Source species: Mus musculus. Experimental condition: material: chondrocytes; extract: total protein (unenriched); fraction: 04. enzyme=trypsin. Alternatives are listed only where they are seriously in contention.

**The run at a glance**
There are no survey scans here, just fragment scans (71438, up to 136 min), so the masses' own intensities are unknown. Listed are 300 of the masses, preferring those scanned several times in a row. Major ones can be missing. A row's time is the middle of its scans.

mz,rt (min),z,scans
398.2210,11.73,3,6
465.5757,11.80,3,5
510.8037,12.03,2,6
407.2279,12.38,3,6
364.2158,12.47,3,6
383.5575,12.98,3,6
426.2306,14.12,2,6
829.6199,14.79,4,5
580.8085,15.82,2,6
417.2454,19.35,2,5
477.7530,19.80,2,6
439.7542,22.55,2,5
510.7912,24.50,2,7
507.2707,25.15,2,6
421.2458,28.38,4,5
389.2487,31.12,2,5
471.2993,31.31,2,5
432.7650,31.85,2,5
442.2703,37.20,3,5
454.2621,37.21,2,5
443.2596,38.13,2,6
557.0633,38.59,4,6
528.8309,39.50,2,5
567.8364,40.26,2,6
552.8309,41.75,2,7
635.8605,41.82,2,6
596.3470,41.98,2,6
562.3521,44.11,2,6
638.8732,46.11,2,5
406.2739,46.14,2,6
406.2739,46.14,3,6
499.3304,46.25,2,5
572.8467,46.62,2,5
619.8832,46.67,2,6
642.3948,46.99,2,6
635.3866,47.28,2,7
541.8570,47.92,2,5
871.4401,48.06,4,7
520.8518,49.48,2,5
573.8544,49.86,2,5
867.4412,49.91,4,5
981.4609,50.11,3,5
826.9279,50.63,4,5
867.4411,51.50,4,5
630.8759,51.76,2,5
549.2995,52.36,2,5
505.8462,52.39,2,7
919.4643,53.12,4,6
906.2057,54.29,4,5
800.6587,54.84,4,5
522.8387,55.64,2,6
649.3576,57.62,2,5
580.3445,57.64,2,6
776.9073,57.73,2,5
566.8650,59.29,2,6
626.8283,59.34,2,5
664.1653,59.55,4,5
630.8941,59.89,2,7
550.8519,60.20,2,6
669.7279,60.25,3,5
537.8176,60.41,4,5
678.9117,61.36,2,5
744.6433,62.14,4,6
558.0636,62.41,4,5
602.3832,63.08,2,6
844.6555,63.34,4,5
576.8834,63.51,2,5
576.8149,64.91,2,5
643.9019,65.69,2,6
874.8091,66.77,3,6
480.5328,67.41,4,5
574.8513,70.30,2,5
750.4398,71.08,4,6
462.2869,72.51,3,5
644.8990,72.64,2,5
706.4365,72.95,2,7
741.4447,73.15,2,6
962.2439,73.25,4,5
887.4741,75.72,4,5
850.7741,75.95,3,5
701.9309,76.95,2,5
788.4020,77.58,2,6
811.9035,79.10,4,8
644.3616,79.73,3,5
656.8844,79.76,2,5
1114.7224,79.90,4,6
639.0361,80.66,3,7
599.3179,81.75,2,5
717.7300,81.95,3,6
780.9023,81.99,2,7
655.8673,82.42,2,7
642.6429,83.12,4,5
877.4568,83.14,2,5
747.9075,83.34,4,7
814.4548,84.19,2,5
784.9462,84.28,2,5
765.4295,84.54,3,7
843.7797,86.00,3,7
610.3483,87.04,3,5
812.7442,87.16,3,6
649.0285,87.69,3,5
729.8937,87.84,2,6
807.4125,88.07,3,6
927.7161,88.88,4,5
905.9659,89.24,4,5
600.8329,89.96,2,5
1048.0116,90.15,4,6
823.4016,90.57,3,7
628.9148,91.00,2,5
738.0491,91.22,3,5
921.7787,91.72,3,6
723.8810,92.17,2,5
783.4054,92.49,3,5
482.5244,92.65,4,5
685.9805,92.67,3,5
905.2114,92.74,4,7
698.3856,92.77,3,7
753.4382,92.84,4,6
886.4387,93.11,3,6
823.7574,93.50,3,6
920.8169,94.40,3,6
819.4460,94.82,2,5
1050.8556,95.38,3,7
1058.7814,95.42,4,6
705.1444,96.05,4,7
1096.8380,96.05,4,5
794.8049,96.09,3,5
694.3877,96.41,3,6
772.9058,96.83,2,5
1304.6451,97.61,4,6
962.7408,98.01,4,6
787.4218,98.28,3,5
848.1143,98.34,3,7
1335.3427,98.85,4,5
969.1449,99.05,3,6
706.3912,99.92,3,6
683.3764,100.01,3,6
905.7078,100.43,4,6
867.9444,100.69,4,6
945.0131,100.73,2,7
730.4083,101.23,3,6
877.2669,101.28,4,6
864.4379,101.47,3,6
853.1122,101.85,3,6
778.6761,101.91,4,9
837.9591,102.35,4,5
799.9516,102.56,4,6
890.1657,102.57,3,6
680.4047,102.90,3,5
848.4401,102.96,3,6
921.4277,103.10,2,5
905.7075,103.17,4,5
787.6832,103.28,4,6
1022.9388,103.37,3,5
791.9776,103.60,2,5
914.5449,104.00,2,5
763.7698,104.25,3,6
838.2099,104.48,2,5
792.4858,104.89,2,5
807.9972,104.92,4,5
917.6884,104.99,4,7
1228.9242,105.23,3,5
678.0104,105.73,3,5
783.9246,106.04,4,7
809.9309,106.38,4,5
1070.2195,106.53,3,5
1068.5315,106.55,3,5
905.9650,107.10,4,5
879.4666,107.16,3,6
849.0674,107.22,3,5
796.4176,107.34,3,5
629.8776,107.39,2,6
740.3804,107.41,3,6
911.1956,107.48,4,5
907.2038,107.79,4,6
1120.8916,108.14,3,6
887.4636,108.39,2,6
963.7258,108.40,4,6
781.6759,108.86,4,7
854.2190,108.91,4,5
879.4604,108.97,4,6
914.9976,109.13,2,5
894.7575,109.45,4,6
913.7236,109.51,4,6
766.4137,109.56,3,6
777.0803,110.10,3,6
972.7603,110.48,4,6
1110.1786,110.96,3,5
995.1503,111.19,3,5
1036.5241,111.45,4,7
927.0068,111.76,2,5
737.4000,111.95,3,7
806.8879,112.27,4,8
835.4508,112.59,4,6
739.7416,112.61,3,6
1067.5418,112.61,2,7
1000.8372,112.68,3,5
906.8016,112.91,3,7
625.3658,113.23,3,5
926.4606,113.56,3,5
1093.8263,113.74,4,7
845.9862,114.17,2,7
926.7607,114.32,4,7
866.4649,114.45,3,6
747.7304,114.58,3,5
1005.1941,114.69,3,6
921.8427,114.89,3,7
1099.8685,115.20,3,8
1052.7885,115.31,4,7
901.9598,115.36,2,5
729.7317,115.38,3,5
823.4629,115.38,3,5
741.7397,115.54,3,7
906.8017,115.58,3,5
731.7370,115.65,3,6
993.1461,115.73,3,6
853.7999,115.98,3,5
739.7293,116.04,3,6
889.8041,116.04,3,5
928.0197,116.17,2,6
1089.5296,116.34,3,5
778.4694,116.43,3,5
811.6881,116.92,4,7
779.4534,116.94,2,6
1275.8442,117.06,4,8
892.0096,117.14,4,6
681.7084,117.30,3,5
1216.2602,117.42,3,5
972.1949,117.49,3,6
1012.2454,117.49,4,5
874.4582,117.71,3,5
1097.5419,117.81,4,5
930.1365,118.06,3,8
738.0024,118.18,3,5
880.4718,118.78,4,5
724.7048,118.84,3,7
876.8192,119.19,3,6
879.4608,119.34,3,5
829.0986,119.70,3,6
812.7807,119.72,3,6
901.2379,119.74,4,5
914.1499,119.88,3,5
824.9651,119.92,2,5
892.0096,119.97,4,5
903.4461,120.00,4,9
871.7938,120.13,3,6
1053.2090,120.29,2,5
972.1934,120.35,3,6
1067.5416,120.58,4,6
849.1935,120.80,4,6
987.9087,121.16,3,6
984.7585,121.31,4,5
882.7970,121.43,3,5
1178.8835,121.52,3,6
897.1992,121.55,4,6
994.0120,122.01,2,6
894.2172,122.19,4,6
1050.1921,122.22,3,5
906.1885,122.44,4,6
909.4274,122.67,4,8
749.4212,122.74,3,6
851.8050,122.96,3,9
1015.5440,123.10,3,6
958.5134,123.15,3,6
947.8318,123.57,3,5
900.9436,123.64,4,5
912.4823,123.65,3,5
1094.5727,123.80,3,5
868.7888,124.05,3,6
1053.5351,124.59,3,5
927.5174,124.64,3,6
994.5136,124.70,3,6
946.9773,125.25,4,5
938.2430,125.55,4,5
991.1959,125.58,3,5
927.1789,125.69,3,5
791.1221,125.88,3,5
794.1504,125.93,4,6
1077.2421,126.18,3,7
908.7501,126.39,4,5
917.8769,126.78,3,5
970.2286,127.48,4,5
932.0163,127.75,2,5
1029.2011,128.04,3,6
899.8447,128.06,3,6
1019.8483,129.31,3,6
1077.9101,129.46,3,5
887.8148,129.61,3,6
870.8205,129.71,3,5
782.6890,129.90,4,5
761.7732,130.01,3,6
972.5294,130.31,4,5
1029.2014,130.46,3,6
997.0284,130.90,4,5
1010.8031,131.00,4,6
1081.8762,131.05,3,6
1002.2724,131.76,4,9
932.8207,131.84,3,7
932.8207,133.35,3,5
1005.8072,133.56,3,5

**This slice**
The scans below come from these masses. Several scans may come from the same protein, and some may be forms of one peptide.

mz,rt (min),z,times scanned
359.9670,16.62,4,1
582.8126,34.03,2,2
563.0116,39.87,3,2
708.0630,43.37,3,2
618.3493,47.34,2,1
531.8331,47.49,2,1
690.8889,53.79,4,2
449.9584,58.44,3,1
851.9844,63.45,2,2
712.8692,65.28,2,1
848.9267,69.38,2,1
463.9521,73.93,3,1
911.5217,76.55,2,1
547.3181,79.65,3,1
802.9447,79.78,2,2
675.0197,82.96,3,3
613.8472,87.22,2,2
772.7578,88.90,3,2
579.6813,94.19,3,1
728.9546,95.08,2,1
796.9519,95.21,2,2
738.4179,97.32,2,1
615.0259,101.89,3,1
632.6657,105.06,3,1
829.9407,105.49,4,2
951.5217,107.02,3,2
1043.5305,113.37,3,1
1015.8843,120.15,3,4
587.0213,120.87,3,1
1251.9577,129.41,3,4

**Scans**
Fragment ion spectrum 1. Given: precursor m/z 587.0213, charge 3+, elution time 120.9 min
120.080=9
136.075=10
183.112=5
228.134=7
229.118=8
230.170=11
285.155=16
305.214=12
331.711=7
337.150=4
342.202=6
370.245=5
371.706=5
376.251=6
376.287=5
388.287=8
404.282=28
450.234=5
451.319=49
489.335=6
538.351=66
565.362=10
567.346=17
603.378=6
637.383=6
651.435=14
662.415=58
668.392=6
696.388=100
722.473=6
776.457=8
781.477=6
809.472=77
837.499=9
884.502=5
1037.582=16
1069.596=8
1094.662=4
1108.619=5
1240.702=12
Identified fragments: 451.32: y1 +K(+304.21); 538.35: y2 +S; 651.44: y3 +L; 722.47: y4 +A; 837.50: y5 +D; 404.28: b1 +(+304.21)-V; 567.35: b2 +Y; 696.39: b3 +E; 809.47: b4 +L; 1037.58: b6 +ID; 1108.62: b7 +A; 376.29: a1; 668.39: a3; 781.48: a4; 229.12: internal-ID; 342.20: internal-LID; 136.08: Y immonium; 305.21: whole tag
What it could be:
- (+304.21)-VYELIDALSK(+304.21), probability 0.99
From: Rabenosyn-5 (Rbsn, Q80Y56)

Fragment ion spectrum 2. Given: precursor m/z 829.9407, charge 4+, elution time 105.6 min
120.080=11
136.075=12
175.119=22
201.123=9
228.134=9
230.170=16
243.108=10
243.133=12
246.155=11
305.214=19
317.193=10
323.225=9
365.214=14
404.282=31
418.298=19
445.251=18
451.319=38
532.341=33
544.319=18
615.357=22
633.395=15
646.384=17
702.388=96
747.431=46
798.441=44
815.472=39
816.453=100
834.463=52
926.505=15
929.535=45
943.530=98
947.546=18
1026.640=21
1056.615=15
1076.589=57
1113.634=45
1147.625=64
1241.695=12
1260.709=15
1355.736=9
Identified fragments: 175.12: y1 +R; 246.16: y2 +A; 317.19: y3 +A; 445.25: y4 +Q; 544.32: y5 +V; 615.36: y6 +A; 702.39: y7 +S; 815.47: y8 +L; 943.53: y9 +Q; 1056.62: y10 +I; 1113.63: y11 +G; 1241.70: y12 +Q; 1355.74: y13 +N; 404.28: b1 +(+304.21)-V; 532.34: b2 +Q; 646.38: b3 +N; 747.43: b4 +T; 834.46: b5 +S; 947.55: b6 +L; 1076.59: b7 +E; 1147.63: b8 +A; 1260.71: b9 +I; 798.44: y8-17; 926.51: y9-17; 816.45: b5-18; 929.54: b6-18; 201.12: internal-SL; 228.13: internal-VQ; 243.11: internal-QN; 243.13: internal-LE; 305.21: whole tag
What it could be:
- (+304.21)-VQNTSLEAIVQNASSDNQGIQLSAVQAAR, probability 0.99
From: Importin subunit alpha-3 (Kpna4, O35343)

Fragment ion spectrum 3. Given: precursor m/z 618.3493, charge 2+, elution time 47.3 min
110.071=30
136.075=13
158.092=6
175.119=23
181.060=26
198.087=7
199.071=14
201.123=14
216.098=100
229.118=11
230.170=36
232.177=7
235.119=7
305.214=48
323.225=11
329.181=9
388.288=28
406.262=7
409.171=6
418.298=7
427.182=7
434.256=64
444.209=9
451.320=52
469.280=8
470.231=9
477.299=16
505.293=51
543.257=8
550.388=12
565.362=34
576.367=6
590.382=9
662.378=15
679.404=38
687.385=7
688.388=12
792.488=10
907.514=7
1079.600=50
Identified fragments: 451.32: y1 +K(+304.21); 565.36: y2 +N; 679.40: y3 +N; 792.49: y4 +I; 907.51: y5 +D; 216.10: b2 +SQ; 329.18: b3 +L; 444.21: b4 +D; 662.38: y3-17; 198.09: b2-18; 199.07: b2-17; 427.18: b4-17; 305.21: whole tag
What it could be:
- SQLDINNK(+304.21), probability 0.99
From: Dynamin-1-like protein (Dnm1l, Q8K1M6)

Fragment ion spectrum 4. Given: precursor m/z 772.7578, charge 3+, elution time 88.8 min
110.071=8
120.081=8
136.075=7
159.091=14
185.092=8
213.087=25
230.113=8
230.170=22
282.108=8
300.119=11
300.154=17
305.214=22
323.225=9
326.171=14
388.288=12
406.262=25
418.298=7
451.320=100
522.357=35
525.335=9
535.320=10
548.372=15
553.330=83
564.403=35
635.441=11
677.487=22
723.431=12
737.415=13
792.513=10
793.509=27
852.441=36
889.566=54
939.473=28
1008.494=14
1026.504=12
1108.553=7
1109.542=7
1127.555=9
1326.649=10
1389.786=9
Identified fragments: 451.32: y1 +K(+304.21); 564.40: y2 +L; 677.49: y3 +L; 792.51: y4 +D; 889.57: y5 +P; 406.26: b1 +(+304.21)-T; 553.33: b2 +F; 737.42: b4 +PS; 852.44: b5 +D; 939.47: b6 +S; 1026.50: b7 +S; 1127.56: b8 +T; 1326.65: b10 +QA; 535.32: b2-18; 1008.49: b7-18; 1109.54: b8-18; 525.34: a2; 185.09: internal-PS; 213.09: internal-PD; 230.11: internal-TQ; 282.11: internal-PSD-18; 300.12: internal-PSD; 326.17: internal-PDL; 120.08: F immonium; 305.21: whole tag
What it could be:
- (+304.21)-TFPSDSSTQATPDLLK(+304.21), probability 0.99
From: Cingulin-like protein 1 (Cgnl1, Q6AW69)

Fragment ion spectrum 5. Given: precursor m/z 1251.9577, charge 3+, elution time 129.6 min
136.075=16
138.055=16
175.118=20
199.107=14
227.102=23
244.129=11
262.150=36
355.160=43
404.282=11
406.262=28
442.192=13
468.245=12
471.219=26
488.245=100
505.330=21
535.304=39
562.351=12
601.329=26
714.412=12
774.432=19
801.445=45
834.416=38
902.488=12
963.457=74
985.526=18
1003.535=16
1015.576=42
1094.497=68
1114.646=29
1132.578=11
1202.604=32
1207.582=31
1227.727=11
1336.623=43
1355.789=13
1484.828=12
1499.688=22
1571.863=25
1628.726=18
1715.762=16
Identified fragments: 175.12: y1 +R; 262.15: y2 +S; 488.25: y4 +PE; 601.33: y5 +L; 714.41: y6 +L; 801.45: y7 +S; 1015.58: y9 +TL; 1114.65: y10 +V; 1227.73: y11 +L; 1355.79: y12 +Q; 1484.83: y13 +E; 1571.86: y14 +S; 406.26: b1 +(+304.21)-T; 535.30: b2 +E; 834.42: b5 +PSD; 963.46: b6 +E; 1094.50: b7 +M; 1207.58: b8 +I; 1336.62: b9 +E; 1499.69: b10 +Y; 1628.73: b11 +E; 1715.76: b12 +S; 471.22: y4-17; 199.11: internal-EP-28; 227.10: internal-EP; 355.16: internal-PEQ; 442.19: internal-SPEQ; 468.25: internal-PEQL; 136.08: Y immonium
What it could be:
- (+304.21)-TEPSDEMIEYESPEQLSEQLVTLSLLPESR, probability 0.99
From: WD repeat domain 36 (Wdr36, Q3TAQ9)

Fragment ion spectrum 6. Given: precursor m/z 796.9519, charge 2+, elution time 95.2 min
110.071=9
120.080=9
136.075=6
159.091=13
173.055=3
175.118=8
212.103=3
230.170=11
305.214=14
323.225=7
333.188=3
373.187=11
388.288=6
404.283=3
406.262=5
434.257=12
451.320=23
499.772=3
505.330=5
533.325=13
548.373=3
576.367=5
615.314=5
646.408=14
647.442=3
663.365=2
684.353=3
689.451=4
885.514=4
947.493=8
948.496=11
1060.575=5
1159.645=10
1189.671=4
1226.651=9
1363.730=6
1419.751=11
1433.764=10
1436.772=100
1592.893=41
Identified fragments: 175.12: y1 +R; 333.19: y3 +AS; 947.49: y8; 1060.58: y9 +I; 1159.65: y10 +V; 434.26: b1 +(+304.21)-E; 533.33: b2 +V; 646.41: b3 +I; 406.26: a1; 505.33: a2; 1592.89: precursor; 373.19: internal-PFQ; 615.31: internal-PFQLE; 120.08: F immonium; 305.21: whole tag
What it could be:
- (+304.21)-EVIPFQLEASR, probability 0.99
From: Rabenosyn-5 (Rbsn, Q80Y56)

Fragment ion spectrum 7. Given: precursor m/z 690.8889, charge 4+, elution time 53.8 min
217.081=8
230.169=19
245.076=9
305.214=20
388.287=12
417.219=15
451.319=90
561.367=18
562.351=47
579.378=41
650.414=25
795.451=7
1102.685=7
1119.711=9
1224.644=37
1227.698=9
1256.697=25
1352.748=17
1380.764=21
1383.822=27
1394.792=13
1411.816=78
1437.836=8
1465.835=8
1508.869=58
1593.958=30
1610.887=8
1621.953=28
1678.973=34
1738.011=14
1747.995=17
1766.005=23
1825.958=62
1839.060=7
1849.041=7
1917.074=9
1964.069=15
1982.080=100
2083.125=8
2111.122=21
Identified fragments: 451.32: y1 +K(+304.21); 579.38: y2 +Q; 650.41: y3 +A; 1119.71: b4; 1411.82: b6 +YE; 1508.87: b7 +P; 1621.95: b8 +I; 1678.97: b9 +G; 1766.01: b10 +S; 1982.08: b12 +TD; 2111.12: b13 +E; 561.37: y2-18; 562.35: y2-17; 1102.69: b4-17; 1394.79: b6-17; 1748.00: b10-18; 1849.04: b11-18; 1964.07: b12-18; 1383.82: a6; 1593.96: a8; 1738.01: a10; 2083.13: a13; 1380.76: precursor^2+; 217.08: internal-TD; 245.08: internal-DE; 305.21: whole tag
What it could be:
- (+304.21)-RK(+304.21)PEYEPIGSTDEAQK(+304.21), probability 0.99
From: ADP-ribosylation factor GTPase-activating protein 3 (Arfgap3, Q9D8S3)

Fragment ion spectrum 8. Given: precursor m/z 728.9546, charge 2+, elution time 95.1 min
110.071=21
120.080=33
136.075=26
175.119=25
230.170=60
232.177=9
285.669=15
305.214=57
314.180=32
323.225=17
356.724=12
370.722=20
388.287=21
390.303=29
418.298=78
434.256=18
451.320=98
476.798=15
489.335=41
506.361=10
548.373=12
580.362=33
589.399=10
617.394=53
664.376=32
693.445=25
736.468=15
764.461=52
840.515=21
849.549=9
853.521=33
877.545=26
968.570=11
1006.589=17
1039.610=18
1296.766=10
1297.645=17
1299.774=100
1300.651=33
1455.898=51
Identified fragments: 451.32: y1 +K(+304.21); 580.36: y2 +E; 693.45: y3 +I; 840.52: y4 +F; 968.57: y5 +Q; 1039.61: y6 +A; 418.30: b1 +(+304.21)-L; 489.34: b2 +A; 617.39: b3 +Q; 764.46: b4 +F; 877.55: b5 +I; 1006.59: b6 +E; 390.30: a1; 589.40: a3; 736.47: a4; 849.55: a5; 120.08: F immonium; 305.21: whole tag
What it could be:
- (+304.21)-LAQFIEK(+304.21), probability 0.99
From: Pterin-4-alpha-carbinolamine dehydratase 2 (Pcbd2, Q9CZL5)

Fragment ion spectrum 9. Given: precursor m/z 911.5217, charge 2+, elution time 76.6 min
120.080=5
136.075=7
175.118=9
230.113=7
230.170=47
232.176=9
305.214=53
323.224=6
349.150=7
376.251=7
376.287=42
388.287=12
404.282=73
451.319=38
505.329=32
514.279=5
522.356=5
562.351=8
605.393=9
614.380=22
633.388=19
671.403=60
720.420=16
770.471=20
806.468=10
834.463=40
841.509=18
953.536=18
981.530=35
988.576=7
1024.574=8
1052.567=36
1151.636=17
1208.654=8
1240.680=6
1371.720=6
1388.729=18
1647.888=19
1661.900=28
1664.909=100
Identified fragments: 451.32: y1 +K(+304.21); 614.38: y2 +Y; 671.40: y3 +G; 770.47: y4 +V; 841.51: y5 +A; 988.58: y6 +F; 404.28: b1 +(+304.21)-V; 505.33: b2 +T; 633.39: b3 +Q; 720.42: b4 +S; 834.46: b5 +N; 981.53: b6 +F; 1052.57: b7 +A; 1151.64: b8 +V; 1208.65: b9 +G; 1371.72: b10 +Y; 376.29: a1; 605.39: a3; 806.47: a5; 953.54: a6; 1024.57: a7; 230.11: internal-TQ; 349.15: internal-SNF; 120.08: F immonium; 136.08: Y immonium; 305.21: whole tag
What it could be:
- (+304.21)-VTQSNFAVGYK(+304.21), probability 0.99
From: Non-selective voltage-gated ion channel VDAC1 (Vdac1, Q60932)

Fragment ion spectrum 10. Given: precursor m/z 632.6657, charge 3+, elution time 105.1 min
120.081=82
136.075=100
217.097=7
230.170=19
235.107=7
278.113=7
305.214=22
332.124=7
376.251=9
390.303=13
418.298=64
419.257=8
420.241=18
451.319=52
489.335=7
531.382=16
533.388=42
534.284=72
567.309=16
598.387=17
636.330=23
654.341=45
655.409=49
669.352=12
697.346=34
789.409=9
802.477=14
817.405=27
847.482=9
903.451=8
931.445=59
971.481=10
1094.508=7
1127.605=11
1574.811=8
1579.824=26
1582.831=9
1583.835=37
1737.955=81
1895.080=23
Identified fragments: 451.32: y1 +K(+304.21); 598.39: y2 +F; 655.41: y3 +G; 802.48: y4 +F; 420.24: b1 +(+304.21)-D; 567.31: b2 +F; 654.34: b3 +S; 817.41: b4 +Y; 931.45: b5 +N; 1094.51: b6 +Y; 636.33: b3-18; 789.41: a4; 903.45: a5; 217.10: internal-FS-18; 235.11: internal-FS; 278.11: internal-YN; 120.08: F immonium; 136.08: Y immonium; 305.21: whole tag
What it could be:
- (+304.21)-DFSYNYFGFK(+304.21), probability 0.99
From: Ribonucleoside-diphosphate reductase large subunit (Rrm1, P07742)

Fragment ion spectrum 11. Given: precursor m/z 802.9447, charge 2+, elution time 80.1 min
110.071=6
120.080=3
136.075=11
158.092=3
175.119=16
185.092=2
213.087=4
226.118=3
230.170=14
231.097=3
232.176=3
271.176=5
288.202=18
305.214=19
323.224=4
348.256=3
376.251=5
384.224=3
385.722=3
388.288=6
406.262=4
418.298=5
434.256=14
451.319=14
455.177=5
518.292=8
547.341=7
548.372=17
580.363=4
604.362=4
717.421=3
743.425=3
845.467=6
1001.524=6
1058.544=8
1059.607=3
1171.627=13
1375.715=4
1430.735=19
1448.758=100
Identified fragments: 175.12: y1 +R; 288.20: y2 +L; 518.29: y4 +TE; 1001.52: y9; 1058.54: y10 +G; 1171.63: y11 +L; 434.26: b1 +(+304.21)-E; 547.34: b2 +L; 604.36: b3 +G; 845.47: b6 +PSG; 158.09: y1-17; 271.18: y2-17; 406.26: a1; 305.21: whole tag
What it could be:
- (+304.21)-ELGPSGIETELR, probability 0.99
From: WD repeat domain 36 (Wdr36, Q3TAQ9)

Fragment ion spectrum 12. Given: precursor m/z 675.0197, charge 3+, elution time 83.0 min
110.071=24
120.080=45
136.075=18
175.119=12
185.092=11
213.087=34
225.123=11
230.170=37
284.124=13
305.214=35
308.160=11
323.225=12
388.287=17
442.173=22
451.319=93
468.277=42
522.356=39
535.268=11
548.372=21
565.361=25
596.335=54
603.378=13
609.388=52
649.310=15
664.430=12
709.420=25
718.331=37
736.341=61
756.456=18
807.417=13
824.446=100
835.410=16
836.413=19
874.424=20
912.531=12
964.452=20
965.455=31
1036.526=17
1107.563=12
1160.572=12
Identified fragments: nothing assigned
What it could be: unassigned

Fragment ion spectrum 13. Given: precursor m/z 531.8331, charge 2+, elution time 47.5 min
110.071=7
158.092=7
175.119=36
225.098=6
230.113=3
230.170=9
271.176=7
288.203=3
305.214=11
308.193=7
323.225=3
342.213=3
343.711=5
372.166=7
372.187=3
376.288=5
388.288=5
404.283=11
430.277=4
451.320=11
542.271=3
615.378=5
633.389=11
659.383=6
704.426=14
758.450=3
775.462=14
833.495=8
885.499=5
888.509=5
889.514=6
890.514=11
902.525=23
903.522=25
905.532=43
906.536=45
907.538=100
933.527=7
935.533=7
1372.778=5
Identified fragments: 175.12: y1 +R; 288.20: y2 +L; 430.28: y4 +AA; 659.38: y6 +QT; 404.28: b1 +(+304.21)-V; 633.39: b3 +QT; 704.43: b4 +A; 775.46: b5 +A; 158.09: y1-17; 271.18: y2-17; 342.21: y3-17; 615.38: b3-18; 376.29: a1; 372.19: internal-QTAA; 305.21: whole tag
What it could be:
- (+304.21)-VQTAALR, probability 0.98
From: Importin subunit alpha-3 (Kpna4, O35343) (or a close relative)

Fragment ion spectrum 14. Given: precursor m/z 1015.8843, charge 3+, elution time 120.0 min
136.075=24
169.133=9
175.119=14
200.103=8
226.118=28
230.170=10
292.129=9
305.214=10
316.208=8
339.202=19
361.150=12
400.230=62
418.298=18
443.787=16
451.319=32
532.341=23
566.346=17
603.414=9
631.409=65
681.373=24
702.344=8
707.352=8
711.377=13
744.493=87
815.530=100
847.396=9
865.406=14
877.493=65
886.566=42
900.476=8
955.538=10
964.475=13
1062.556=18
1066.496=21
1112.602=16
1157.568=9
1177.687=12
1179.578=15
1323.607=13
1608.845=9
Identified fragments: 451.32: y1 +K(+304.21); 566.35: y2 +D; 681.37: y3 +D; 877.49: y5 +PV; 418.30: b1 +(+304.21)-I; 532.34: b2 +N; 631.41: b3 +V; 744.49: b4 +L; 815.53: b5 +A; 886.57: b6 +A; 1177.69: b8 +QY; 603.41: a3; 200.10: internal-AQ; 292.13: internal-QY; 136.08: Y immonium; 305.21: whole tag
What it could be:
- (+304.21)-INVLAAQYQSLLNSYGEPVDDK(+304.21), probability 0.99
From: Dynamin-1-like protein (Dnm1l, Q8K1M6)
Probably mixed in: (+304.21)-M(+15.99)YSYVTEELPQLINANFPVDPQR (3+, m/z 1015.52): 175.12: y1; 400.23: y3; 702.34: b3; 711.38: y6; 865.41: b4; 964.48: b5; 1157.57: y10; 1323.61: b8; 1608.85: y14

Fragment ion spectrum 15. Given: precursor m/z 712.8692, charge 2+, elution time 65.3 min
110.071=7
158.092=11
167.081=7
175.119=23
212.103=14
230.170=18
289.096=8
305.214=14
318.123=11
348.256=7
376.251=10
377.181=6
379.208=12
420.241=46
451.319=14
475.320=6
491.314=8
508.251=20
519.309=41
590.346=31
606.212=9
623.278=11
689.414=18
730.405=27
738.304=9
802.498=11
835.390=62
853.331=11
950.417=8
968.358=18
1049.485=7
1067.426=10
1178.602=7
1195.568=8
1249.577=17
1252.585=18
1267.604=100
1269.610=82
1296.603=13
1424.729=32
Identified fragments: 175.12: y1 +R; 835.39: y6; 950.42: y7 +D; 1049.49: y8 +V; 376.25: b1 +(+304.21)-A; 475.32: b2 +V; 590.35: b3 +D; 689.41: b4 +V; 802.50: b5 +L; 158.09: y1-17; 318.12: y2-17; 606.21: y4-17; 348.26: a1; 1424.73: precursor; 305.21: whole tag
What it could be:
- (+304.21)-AVDVLC(+57.02)QC(+57.02)R, probability 0.99
From: E3 ubiquitin-protein ligase ARIH1 (Arih1, Q9Z1K5)
Probably mixed in: (+304.21)-DVPNPNQVDDDDEGFR (3+, m/z 712.66): 379.21: y3; 508.25: y4; 519.31: b2; 623.28: y5; 730.41: b4; 738.30: y6; 853.33: y7; 968.36: y8; 1067.43: y9

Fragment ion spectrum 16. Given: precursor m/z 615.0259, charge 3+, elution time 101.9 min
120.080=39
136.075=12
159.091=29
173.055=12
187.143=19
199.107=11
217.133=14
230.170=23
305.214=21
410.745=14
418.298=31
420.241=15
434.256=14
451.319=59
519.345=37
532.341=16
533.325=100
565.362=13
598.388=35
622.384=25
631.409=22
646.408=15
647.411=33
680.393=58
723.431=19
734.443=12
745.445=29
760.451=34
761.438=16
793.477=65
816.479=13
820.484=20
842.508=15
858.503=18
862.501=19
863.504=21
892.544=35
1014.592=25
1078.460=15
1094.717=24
Identified fragments: 451.32: y1 +K(+304.21); 598.39: y2 +F; 842.51: y4 +PF; 418.30: b1 +(+304.21)-L; 519.35: b2 +T; 745.45: b4 +PE; 816.48: b5 +A; 120.08: F immonium; 305.21: whole tag
What it could be:
- (+304.21)-LTPEAANPFFK(+304.21), probability 0.95
From: Ubiquitin carboxyl-terminal hydrolase 34 (Usp34, F6WJB7)
Probably mixed in: (+304.21)-DIFLVMPTGGGK(+304.21) (3+, m/z 615.03): 533.33: b2; 565.36: y3; 622.38: y4; 680.39: b3; 723.43: y5; 793.48: b4; 820.48: y6; 892.54: b5

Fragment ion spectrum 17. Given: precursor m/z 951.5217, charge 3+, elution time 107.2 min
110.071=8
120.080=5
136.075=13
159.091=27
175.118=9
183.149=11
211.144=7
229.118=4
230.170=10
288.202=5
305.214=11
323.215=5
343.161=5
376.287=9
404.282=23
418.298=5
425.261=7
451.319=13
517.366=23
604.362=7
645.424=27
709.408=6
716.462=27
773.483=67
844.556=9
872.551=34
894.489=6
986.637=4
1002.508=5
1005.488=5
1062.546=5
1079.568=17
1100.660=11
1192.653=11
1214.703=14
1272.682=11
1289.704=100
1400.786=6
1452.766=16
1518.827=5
Identified fragments: 175.12: y1 +R; 288.20: y2 +L; 425.26: y3 +H; 709.41: y6 +GQV; 894.49: y8 +GQ; 1079.57: y10 +QG; 1192.65: y11 +L; 1289.70: y12 +P; 1452.77: y13 +Y; 404.28: b1 +(+304.21)-V; 517.37: b2 +L; 645.42: b3 +Q; 716.46: b4 +A; 773.48: b5 +G; 872.55: b6 +V; 1100.66: b8 +LD; 1214.70: b9 +N; 1400.79: b10 +W; 1062.55: y10-17; 1272.68: y12-17; 376.29: a1; 844.56: a6; 183.15: internal-PL-28; 211.14: internal-PL; 229.12: internal-LD; 343.16: internal-LDN; 110.07: H immonium; 136.08: Y immonium; 159.09: W immonium; 305.21: whole tag
What it could be:
- (+304.21)-VLQAGVLDNWYPLQGGQGQVHLR, probability 0.99
From: Extended synaptotagmin-1 (Esyt1, Q3U7R1)

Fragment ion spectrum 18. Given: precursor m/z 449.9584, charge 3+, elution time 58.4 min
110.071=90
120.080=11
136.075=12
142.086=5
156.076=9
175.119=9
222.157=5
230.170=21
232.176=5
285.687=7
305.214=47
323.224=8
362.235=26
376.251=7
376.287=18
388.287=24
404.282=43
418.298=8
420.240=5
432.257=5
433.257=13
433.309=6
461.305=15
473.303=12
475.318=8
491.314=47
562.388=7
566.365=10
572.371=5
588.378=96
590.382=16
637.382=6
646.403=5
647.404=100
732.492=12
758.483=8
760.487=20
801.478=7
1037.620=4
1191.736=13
Identified fragments: 588.38: y2 +HK(+304.21); 758.48: y4 +GI; 404.28: b1 +(+304.21)-V; 491.31: b2 +S; 590.38: b3 +V; 647.40: b4 +G; 760.49: b5 +I; 433.31: y1-18; 473.30: b2-18; 572.37: b3-18; 376.29: a1; 562.39: a3; 732.49: a5; 110.07: H immonium; 305.21: whole tag
What it could be:
- (+304.21)-VSVGIHK(+304.21), probability 0.98
From: Ribonucleoside-diphosphate reductase large subunit (Rrm1, P07742)

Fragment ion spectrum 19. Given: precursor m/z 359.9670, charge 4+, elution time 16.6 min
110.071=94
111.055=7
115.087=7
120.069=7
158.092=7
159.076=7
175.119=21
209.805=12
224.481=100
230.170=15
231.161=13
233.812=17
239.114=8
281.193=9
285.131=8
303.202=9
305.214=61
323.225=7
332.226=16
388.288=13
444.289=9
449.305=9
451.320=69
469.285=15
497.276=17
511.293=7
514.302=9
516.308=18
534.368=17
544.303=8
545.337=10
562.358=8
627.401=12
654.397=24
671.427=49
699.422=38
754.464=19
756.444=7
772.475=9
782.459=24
Identified fragments: 451.32: y1 +K(+304.21); 231.16: b1^2+ +(+304.21)-R; 562.36: b2 +T; 699.42: b3 +H; 233.81: b3^3+; 545.34: b2-17; 782.46: b4-18; 534.37: a2; 671.43: a3; 159.08: internal-TG; 239.11: internal-TH; 110.07: H immonium; 305.21: whole tag
What it could be:
- (+304.21)-RTHTGEK(+304.21), probability 0.95
From: Zinc finger protein 22 (Znf22, Q9ERU3) (or a close relative)

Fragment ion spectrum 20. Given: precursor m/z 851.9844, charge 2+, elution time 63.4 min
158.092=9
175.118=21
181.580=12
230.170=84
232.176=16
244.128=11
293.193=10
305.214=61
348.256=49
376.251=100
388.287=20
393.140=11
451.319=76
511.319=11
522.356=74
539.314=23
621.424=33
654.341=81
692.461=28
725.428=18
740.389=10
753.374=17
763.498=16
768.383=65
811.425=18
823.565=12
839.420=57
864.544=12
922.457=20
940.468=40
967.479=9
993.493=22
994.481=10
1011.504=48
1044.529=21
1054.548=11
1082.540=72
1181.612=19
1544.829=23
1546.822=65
Identified fragments: nothing assigned
What it could be: no confident match

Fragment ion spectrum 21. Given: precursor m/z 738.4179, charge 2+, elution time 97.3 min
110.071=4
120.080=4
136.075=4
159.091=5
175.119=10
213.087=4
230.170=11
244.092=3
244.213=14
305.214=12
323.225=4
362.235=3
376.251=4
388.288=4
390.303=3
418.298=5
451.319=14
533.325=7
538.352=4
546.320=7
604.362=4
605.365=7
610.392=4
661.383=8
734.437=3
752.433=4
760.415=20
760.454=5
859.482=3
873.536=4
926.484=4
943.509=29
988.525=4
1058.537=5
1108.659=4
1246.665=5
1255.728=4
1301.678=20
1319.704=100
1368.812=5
Identified fragments: 175.12: y1 +R; 943.51: y7; 1058.54: y8 +D; 418.30: b1 +(+304.21)-L; 533.33: b2 +D; 661.38: b3 +Q; 760.45: b4 +V; 873.54: b5 +L; 926.48: y7-17; 390.30: a1; 159.09: W immonium; 305.21: whole tag
What it could be:
- (+304.21)-LDQVLQWNR, probability 0.99
From: Extended synaptotagmin-1 (Esyt1, Q3U7R1)

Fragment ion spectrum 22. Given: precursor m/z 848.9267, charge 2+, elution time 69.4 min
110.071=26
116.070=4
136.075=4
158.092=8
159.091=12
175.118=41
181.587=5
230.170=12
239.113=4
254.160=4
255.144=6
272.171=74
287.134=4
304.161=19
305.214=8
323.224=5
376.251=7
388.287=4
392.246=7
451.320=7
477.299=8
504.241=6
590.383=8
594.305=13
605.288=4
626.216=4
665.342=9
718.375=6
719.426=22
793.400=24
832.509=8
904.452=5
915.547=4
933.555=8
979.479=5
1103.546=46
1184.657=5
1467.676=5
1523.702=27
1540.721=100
Identified fragments: 175.12: y1 +R; 304.16: y2 +E; 504.24: y4 +AE; 605.29: y5 +T; 718.38: y6 +L; 904.45: y7 +W; 1103.55: y9 +AQ; 392.25: b1 +(+304.21)-S; 594.31: b3 +SD; 665.34: b4 +A; 793.40: b5 +Q; 979.48: b6 +W; 158.09: y1-17; 287.13: y2-17; 159.09: W immonium; 305.21: whole tag
What it could be:
- (+304.21)-SSDAQWLTAEER, probability 0.99
From: Pterin-4-alpha-carbinolamine dehydratase 2 (Pcbd2, Q9CZL5)

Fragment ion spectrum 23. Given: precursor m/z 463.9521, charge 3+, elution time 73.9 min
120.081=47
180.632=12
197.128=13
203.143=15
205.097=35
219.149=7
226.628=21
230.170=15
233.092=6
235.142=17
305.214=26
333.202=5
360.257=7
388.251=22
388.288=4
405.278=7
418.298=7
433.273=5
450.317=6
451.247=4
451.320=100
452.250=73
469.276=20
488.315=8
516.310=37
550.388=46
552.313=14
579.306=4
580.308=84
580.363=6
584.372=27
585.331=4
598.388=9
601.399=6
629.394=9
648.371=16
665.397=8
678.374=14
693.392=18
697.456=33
Identified fragments: 451.32: y1 +K(+304.21); 598.39: y2 +F; 433.27: b2 +(+304.21)-GA; 678.37: b5 +TSG; 516.31: b3-18; 405.28: a2; 120.08: F immonium; 305.21: whole tag
What it could be:
- (+304.21)-GATSGLFK(+304.21) isolated at M+1, probability 0.85
- (+304.21)-M(+15.99)GALFVK(+304.21), probability 0.10
From: Zinc finger protein 22 (Znf22, Q9ERU3)

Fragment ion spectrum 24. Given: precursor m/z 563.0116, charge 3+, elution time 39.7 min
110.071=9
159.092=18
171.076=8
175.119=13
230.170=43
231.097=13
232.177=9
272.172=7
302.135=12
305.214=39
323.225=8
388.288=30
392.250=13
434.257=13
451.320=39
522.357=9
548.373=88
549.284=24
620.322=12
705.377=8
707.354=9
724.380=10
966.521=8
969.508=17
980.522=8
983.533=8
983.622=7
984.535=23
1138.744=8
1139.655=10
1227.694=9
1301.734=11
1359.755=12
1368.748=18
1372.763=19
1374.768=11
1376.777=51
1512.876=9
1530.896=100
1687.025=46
Identified fragments: 451.32: y1 +K(+304.21); 548.37: y2 +P; 1138.74: y5 +ASK(+304.21); 434.26: b1 +(+304.21)-E; 549.28: b2 +D; 620.32: b3 +A; 707.35: b4 +S; 1139.66: b5 +K(+304.21); 1687.03: precursor; 305.21: whole tag
What it could be:
- (+304.21)-EDASK(+304.21)PK(+304.21), probability 0.99
From: Replication factor C subunit 1 (Rfc1, P35601)

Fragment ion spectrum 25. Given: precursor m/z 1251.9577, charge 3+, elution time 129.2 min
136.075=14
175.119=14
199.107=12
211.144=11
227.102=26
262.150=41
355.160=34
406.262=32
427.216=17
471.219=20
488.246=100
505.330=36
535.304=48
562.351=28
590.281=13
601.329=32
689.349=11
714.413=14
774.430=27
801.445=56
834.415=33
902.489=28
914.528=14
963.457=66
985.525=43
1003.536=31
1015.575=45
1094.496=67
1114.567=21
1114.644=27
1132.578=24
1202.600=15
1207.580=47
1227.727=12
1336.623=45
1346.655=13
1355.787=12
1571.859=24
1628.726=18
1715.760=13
Same precursor as scan 5 and at about the same time. The peaks in common include that scan's y5, y6, y7, y9, y10, y11, y12 and y14.
Identified fragments: 175.12: y1 +R; 262.15: y2 +S; 488.25: y4 +PE; 601.33: y5 +L; 714.41: y6 +L; 801.45: y7 +S; 914.53: y8 +L; 1015.58: y9 +T; 1114.64: y10 +V; 1227.73: y11 +L; 1355.79: y12 +Q; 1571.86: y14 +SE; 406.26: b1 +(+304.21)-T; 535.30: b2 +E; 834.42: b5 +PSD; 963.46: b6 +E; 1094.50: b7 +M; 1207.58: b8 +I; 1336.62: b9 +E; 1628.73: b11 +YE; 1715.76: b12 +S; 471.22: y4-17; 199.11: internal-EP-28; 211.14: internal-LP; 227.10: internal-EP; 355.16: internal-PEQ; 427.22: internal-LPES; 136.08: Y immonium
What it could be:
- (+304.21)-TEPSDEMIEYESPEQLSEQLVTLSLLPESR, probability 0.99
From: WD repeat domain 36 (Wdr36, Q3TAQ9)

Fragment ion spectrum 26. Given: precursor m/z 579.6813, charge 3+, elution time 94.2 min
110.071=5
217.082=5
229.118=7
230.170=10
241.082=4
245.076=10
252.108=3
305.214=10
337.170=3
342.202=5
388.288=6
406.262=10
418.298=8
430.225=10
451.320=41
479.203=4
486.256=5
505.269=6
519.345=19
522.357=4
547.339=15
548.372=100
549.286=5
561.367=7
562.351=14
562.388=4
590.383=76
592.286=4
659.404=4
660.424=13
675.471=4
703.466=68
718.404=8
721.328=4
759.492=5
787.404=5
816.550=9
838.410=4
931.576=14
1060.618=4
Identified fragments: 451.32: y1 +K(+304.21); 548.37: y2 +P; 406.26: b1 +(+304.21)-T; 519.35: b2 +L; 590.38: b3 +A; 703.47: b4 +L; 816.55: b5 +L; 931.58: b6 +D; 1060.62: b7 +E; 659.40: y3-18; 562.39: a3; 675.47: a4; 217.08: internal-DE-28; 229.12: internal-LD; 245.08: internal-DE; 342.20: internal-LLD; 305.21: whole tag
What it could be:
- (+304.21)-TLALLDEEPK(+304.21), probability 0.99
From: Replication factor C subunit 1 (Rfc1, P35601)

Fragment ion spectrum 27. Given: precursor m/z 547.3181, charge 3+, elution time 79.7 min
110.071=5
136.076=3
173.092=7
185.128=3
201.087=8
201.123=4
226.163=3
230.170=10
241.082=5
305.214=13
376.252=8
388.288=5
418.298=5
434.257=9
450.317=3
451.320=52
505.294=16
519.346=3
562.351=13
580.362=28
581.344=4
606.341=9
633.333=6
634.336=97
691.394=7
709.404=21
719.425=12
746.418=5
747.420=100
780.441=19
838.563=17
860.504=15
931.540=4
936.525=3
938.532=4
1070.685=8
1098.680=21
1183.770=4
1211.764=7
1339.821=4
Identified fragments: 451.32: y1 +K(+304.21); 226.16: y1^2+; 580.36: y2 +E; 709.40: y3 +E; 780.44: y4 +A; 376.25: b1 +(+304.21)-A; 505.29: b2 +E; 634.34: b3 +E; 747.42: b4 +L; 860.50: b5 +L; 931.54: b6 +A; 562.35: y2-18; 691.39: y3-18; 606.34: a3; 719.43: a4; 173.09: internal-AE-28; 185.13: internal-LA; 201.09: internal-AE; 305.21: whole tag
What it could be:
- (+304.21)-AEELLAEEK(+304.21), probability 0.99
From: Dynamin-1-like protein (Dnm1l, Q8K1M6)

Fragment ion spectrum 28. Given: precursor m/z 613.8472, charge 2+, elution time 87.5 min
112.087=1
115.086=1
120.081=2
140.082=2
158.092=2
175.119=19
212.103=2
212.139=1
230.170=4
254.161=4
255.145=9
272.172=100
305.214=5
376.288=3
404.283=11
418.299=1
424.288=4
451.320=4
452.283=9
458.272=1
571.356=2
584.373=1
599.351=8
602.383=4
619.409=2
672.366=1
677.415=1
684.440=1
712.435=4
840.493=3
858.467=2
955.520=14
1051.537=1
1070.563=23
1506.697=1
Identified fragments: 175.12: y1 +R; 272.17: y2 +P; 452.28: b1 +(+304.21)-F; 599.35: b2 +F; 712.44: b3 +L; 840.49: b4 +Q; 955.52: b5 +D; 158.09: y1-17; 254.16: y2-18; 255.15: y2-17; 424.29: a1; 571.36: a2; 684.44: a3; 112.09: R-17 immonium; 120.08: F immonium; 305.21: whole tag
What it could be:
- (+304.21)-FFLQDPR, probability 0.90
From: Extended synaptotagmin-1 (Esyt1, Q3U7R1)

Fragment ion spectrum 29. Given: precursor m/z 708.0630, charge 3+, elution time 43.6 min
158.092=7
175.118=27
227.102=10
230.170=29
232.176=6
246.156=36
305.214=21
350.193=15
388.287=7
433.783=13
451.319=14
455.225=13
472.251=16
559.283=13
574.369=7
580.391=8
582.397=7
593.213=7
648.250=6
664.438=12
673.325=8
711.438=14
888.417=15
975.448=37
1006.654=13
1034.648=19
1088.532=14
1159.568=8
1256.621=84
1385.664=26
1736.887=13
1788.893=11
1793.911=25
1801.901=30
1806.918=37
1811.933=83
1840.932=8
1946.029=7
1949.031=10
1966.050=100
Identified fragments: 175.12: y1 +R; 246.16: y2 +A; 472.25: y4 +PE; 559.28: y5 +S; 673.33: y6 +N; 888.42: y8 +SQ; 975.45: y9 +S; 1088.53: y10 +I; 1159.57: y11 +A; 1256.62: y12 +P; 1385.66: y13 +E; 433.78: b2^2+ +(+304.21)-K(+304.21)E; 1034.65: b4 +PA; 574.37: b5^2+ +I; 158.09: y1-17; 455.23: y4-17; 1006.65: a4; 227.10: internal-EP; 305.21: whole tag
What it could be:
- (+304.21)-K(+304.21)EPAISSQNSPEAR, probability 0.99
From: Transcription elongation factor A protein 1 (Tcea1, P10711)

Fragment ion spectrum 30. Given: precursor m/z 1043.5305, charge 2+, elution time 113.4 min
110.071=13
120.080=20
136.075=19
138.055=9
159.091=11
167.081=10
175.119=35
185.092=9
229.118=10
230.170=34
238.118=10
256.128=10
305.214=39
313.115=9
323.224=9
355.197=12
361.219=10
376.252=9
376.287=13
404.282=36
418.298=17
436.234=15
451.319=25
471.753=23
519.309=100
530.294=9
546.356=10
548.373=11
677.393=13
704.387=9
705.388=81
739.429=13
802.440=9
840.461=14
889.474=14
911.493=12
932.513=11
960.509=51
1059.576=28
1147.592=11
Identified fragments: nothing assigned
What it could be: no reliable match

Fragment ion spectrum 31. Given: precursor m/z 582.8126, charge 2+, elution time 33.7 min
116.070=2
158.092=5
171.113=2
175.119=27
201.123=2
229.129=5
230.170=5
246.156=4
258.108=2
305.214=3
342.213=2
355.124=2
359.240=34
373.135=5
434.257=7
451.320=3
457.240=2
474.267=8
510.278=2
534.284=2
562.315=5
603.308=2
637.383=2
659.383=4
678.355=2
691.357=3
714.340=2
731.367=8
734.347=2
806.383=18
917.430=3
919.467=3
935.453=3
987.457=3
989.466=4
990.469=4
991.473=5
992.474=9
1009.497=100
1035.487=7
Identified fragments: 175.12: y1 +R; 246.16: y2 +A; 359.24: y3 +L; 474.27: y4 +D; 603.31: y5 +E; 731.37: y6 +Q; 434.26: b1 +(+304.21)-E; 562.32: b2 +Q; 691.36: b3 +E; 806.38: b4 +D; 919.47: b5 +L; 158.09: y1-17; 229.13: y2-17; 342.21: y3-17; 457.24: y4-17; 714.34: y6-17; 258.11: internal-QE; 355.12: internal-QED-18; 373.14: internal-QED; 305.21: whole tag
What it could be:
- (+304.21)-EQEDLAR, probability 0.99
From: ADP-ribosylation factor GTPase-activating protein 3 (Arfgap3, Q9D8S3)

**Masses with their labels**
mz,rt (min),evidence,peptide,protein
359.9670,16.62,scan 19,(+304.21)-RTHTGEK(+304.21),Znf22 (or a close relative)
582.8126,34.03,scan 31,(+304.21)-EQEDLAR,Arfgap3
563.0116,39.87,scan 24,(+304.21)-EDASK(+304.21)PK(+304.21),Rfc1
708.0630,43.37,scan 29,(+304.21)-K(+304.21)EPAISSQNSPEAR,Tcea1
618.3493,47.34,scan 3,SQLDINNK(+304.21),Dnm1l
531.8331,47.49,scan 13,(+304.21)-VQTAALR,Kpna4 (or a close relative)
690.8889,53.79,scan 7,(+304.21)-RK(+304.21)PEYEPIGSTDEAQK(+304.21),Arfgap3
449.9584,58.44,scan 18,(+304.21)-VSVGIHK(+304.21),Rrm1
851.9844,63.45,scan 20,unknown,-
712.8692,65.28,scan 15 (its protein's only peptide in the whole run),(+304.21)-AVDVLC(+57.02)QC(+57.02)R,Arih1 (rests on one peptide)
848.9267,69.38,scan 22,(+304.21)-SSDAQWLTAEER,Pcbd2
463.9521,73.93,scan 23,(+304.21)-GATSGLFK(+304.21) isolated at M+1,Znf22
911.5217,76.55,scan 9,(+304.21)-VTQSNFAVGYK(+304.21),Vdac1
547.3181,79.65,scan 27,(+304.21)-AEELLAEEK(+304.21),Dnm1l
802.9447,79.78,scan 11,(+304.21)-ELGPSGIETELR,Wdr36
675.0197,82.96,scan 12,unknown,-
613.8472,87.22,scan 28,(+304.21)-FFLQDPR,Esyt1
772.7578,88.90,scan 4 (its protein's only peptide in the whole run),(+304.21)-TFPSDSSTQATPDLLK(+304.21),Cgnl1 (rests on one peptide)
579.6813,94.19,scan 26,(+304.21)-TLALLDEEPK(+304.21),Rfc1
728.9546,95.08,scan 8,(+304.21)-LAQFIEK(+304.21),Pcbd2
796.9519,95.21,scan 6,(+304.21)-EVIPFQLEASR,Rbsn
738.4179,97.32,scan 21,(+304.21)-LDQVLQWNR,Esyt1
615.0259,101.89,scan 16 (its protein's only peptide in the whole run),(+304.21)-LTPEAANPFFK(+304.21),Usp34 (rests on one peptide)
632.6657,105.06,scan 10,(+304.21)-DFSYNYFGFK(+304.21),Rrm1
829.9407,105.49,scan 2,(+304.21)-VQNTSLEAIVQNASSDNQGIQLSAVQAAR,Kpna4
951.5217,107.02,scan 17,(+304.21)-VLQAGVLDNWYPLQGGQGQVHLR,Esyt1
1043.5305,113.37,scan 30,unknown,-
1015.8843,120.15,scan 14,(+304.21)-INVLAAQYQSLLNSYGEPVDDK(+304.21),Dnm1l
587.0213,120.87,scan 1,(+304.21)-VYELIDALSK(+304.21),Rbsn
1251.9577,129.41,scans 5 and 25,(+304.21)-TEPSDEMIEYESPEQLSEQLVTLSLLPESR,Wdr36

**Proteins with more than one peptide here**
- Scans 1 and 6: 2 peptides of Rabenosyn-5 (Rbsn, Q80Y56). These scans cover residues 324-333 and 552-562 of its 783 residues.
- Scans 2 and 13: 2 peptides of Importin subunit alpha-3 (Kpna4, O35343). These scans cover residues 68-96 and 300-306 of its 521 residues. 1 of the peptides could also come from a close relative.
- Scans 3, 14 and 27: 3 peptides of Dynamin-1-like protein (Dnm1l, Q8K1M6). These scans cover residues 248-255, 308-329 and 598-606 of its 736 residues.
- Scans 5, 11 and 25: 2 peptides of WD repeat domain 36 (Wdr36, Q3TAQ9). These scans cover residues 680-709 and 797-808 of its 899 residues.
- Scans 7 and 31: 2 peptides of ADP-ribosylation factor GTPase-activating protein 3 (Arfgap3, Q9D8S3). These scans cover residues 257-263 and 411-426 of its 523 residues.
- Scans 8 and 22: 2 peptides of Pterin-4-alpha-carbinolamine dehydratase 2 (Pcbd2, Q9CZL5). These scans cover residues 35-46 and 125-131 of its 136 residues.
- Scans 10 and 18: 2 peptides of Ribonucleoside-diphosphate reductase large subunit (Rrm1, P07742). These scans cover residues 140-149 and 174-180 of its 792 residues.
- Scans 17, 21 and 28: 3 peptides of Extended synaptotagmin-1 (Esyt1, Q3U7R1). These scans cover residues 413-435, 448-456 and 521-527 of its 1092 residues.
- Scans 19 and 23: 2 peptides of Zinc finger protein 22 (Znf22, Q9ERU3). These scans cover residues 159-165 and 227-234 of its 237 residues. 1 of the peptides could also come from a close relative.
- Scans 24 and 26: 2 peptides of Replication factor C subunit 1 (Rfc1, P35601). These scans cover residues 50-56 and 227-236 of its 1131 residues.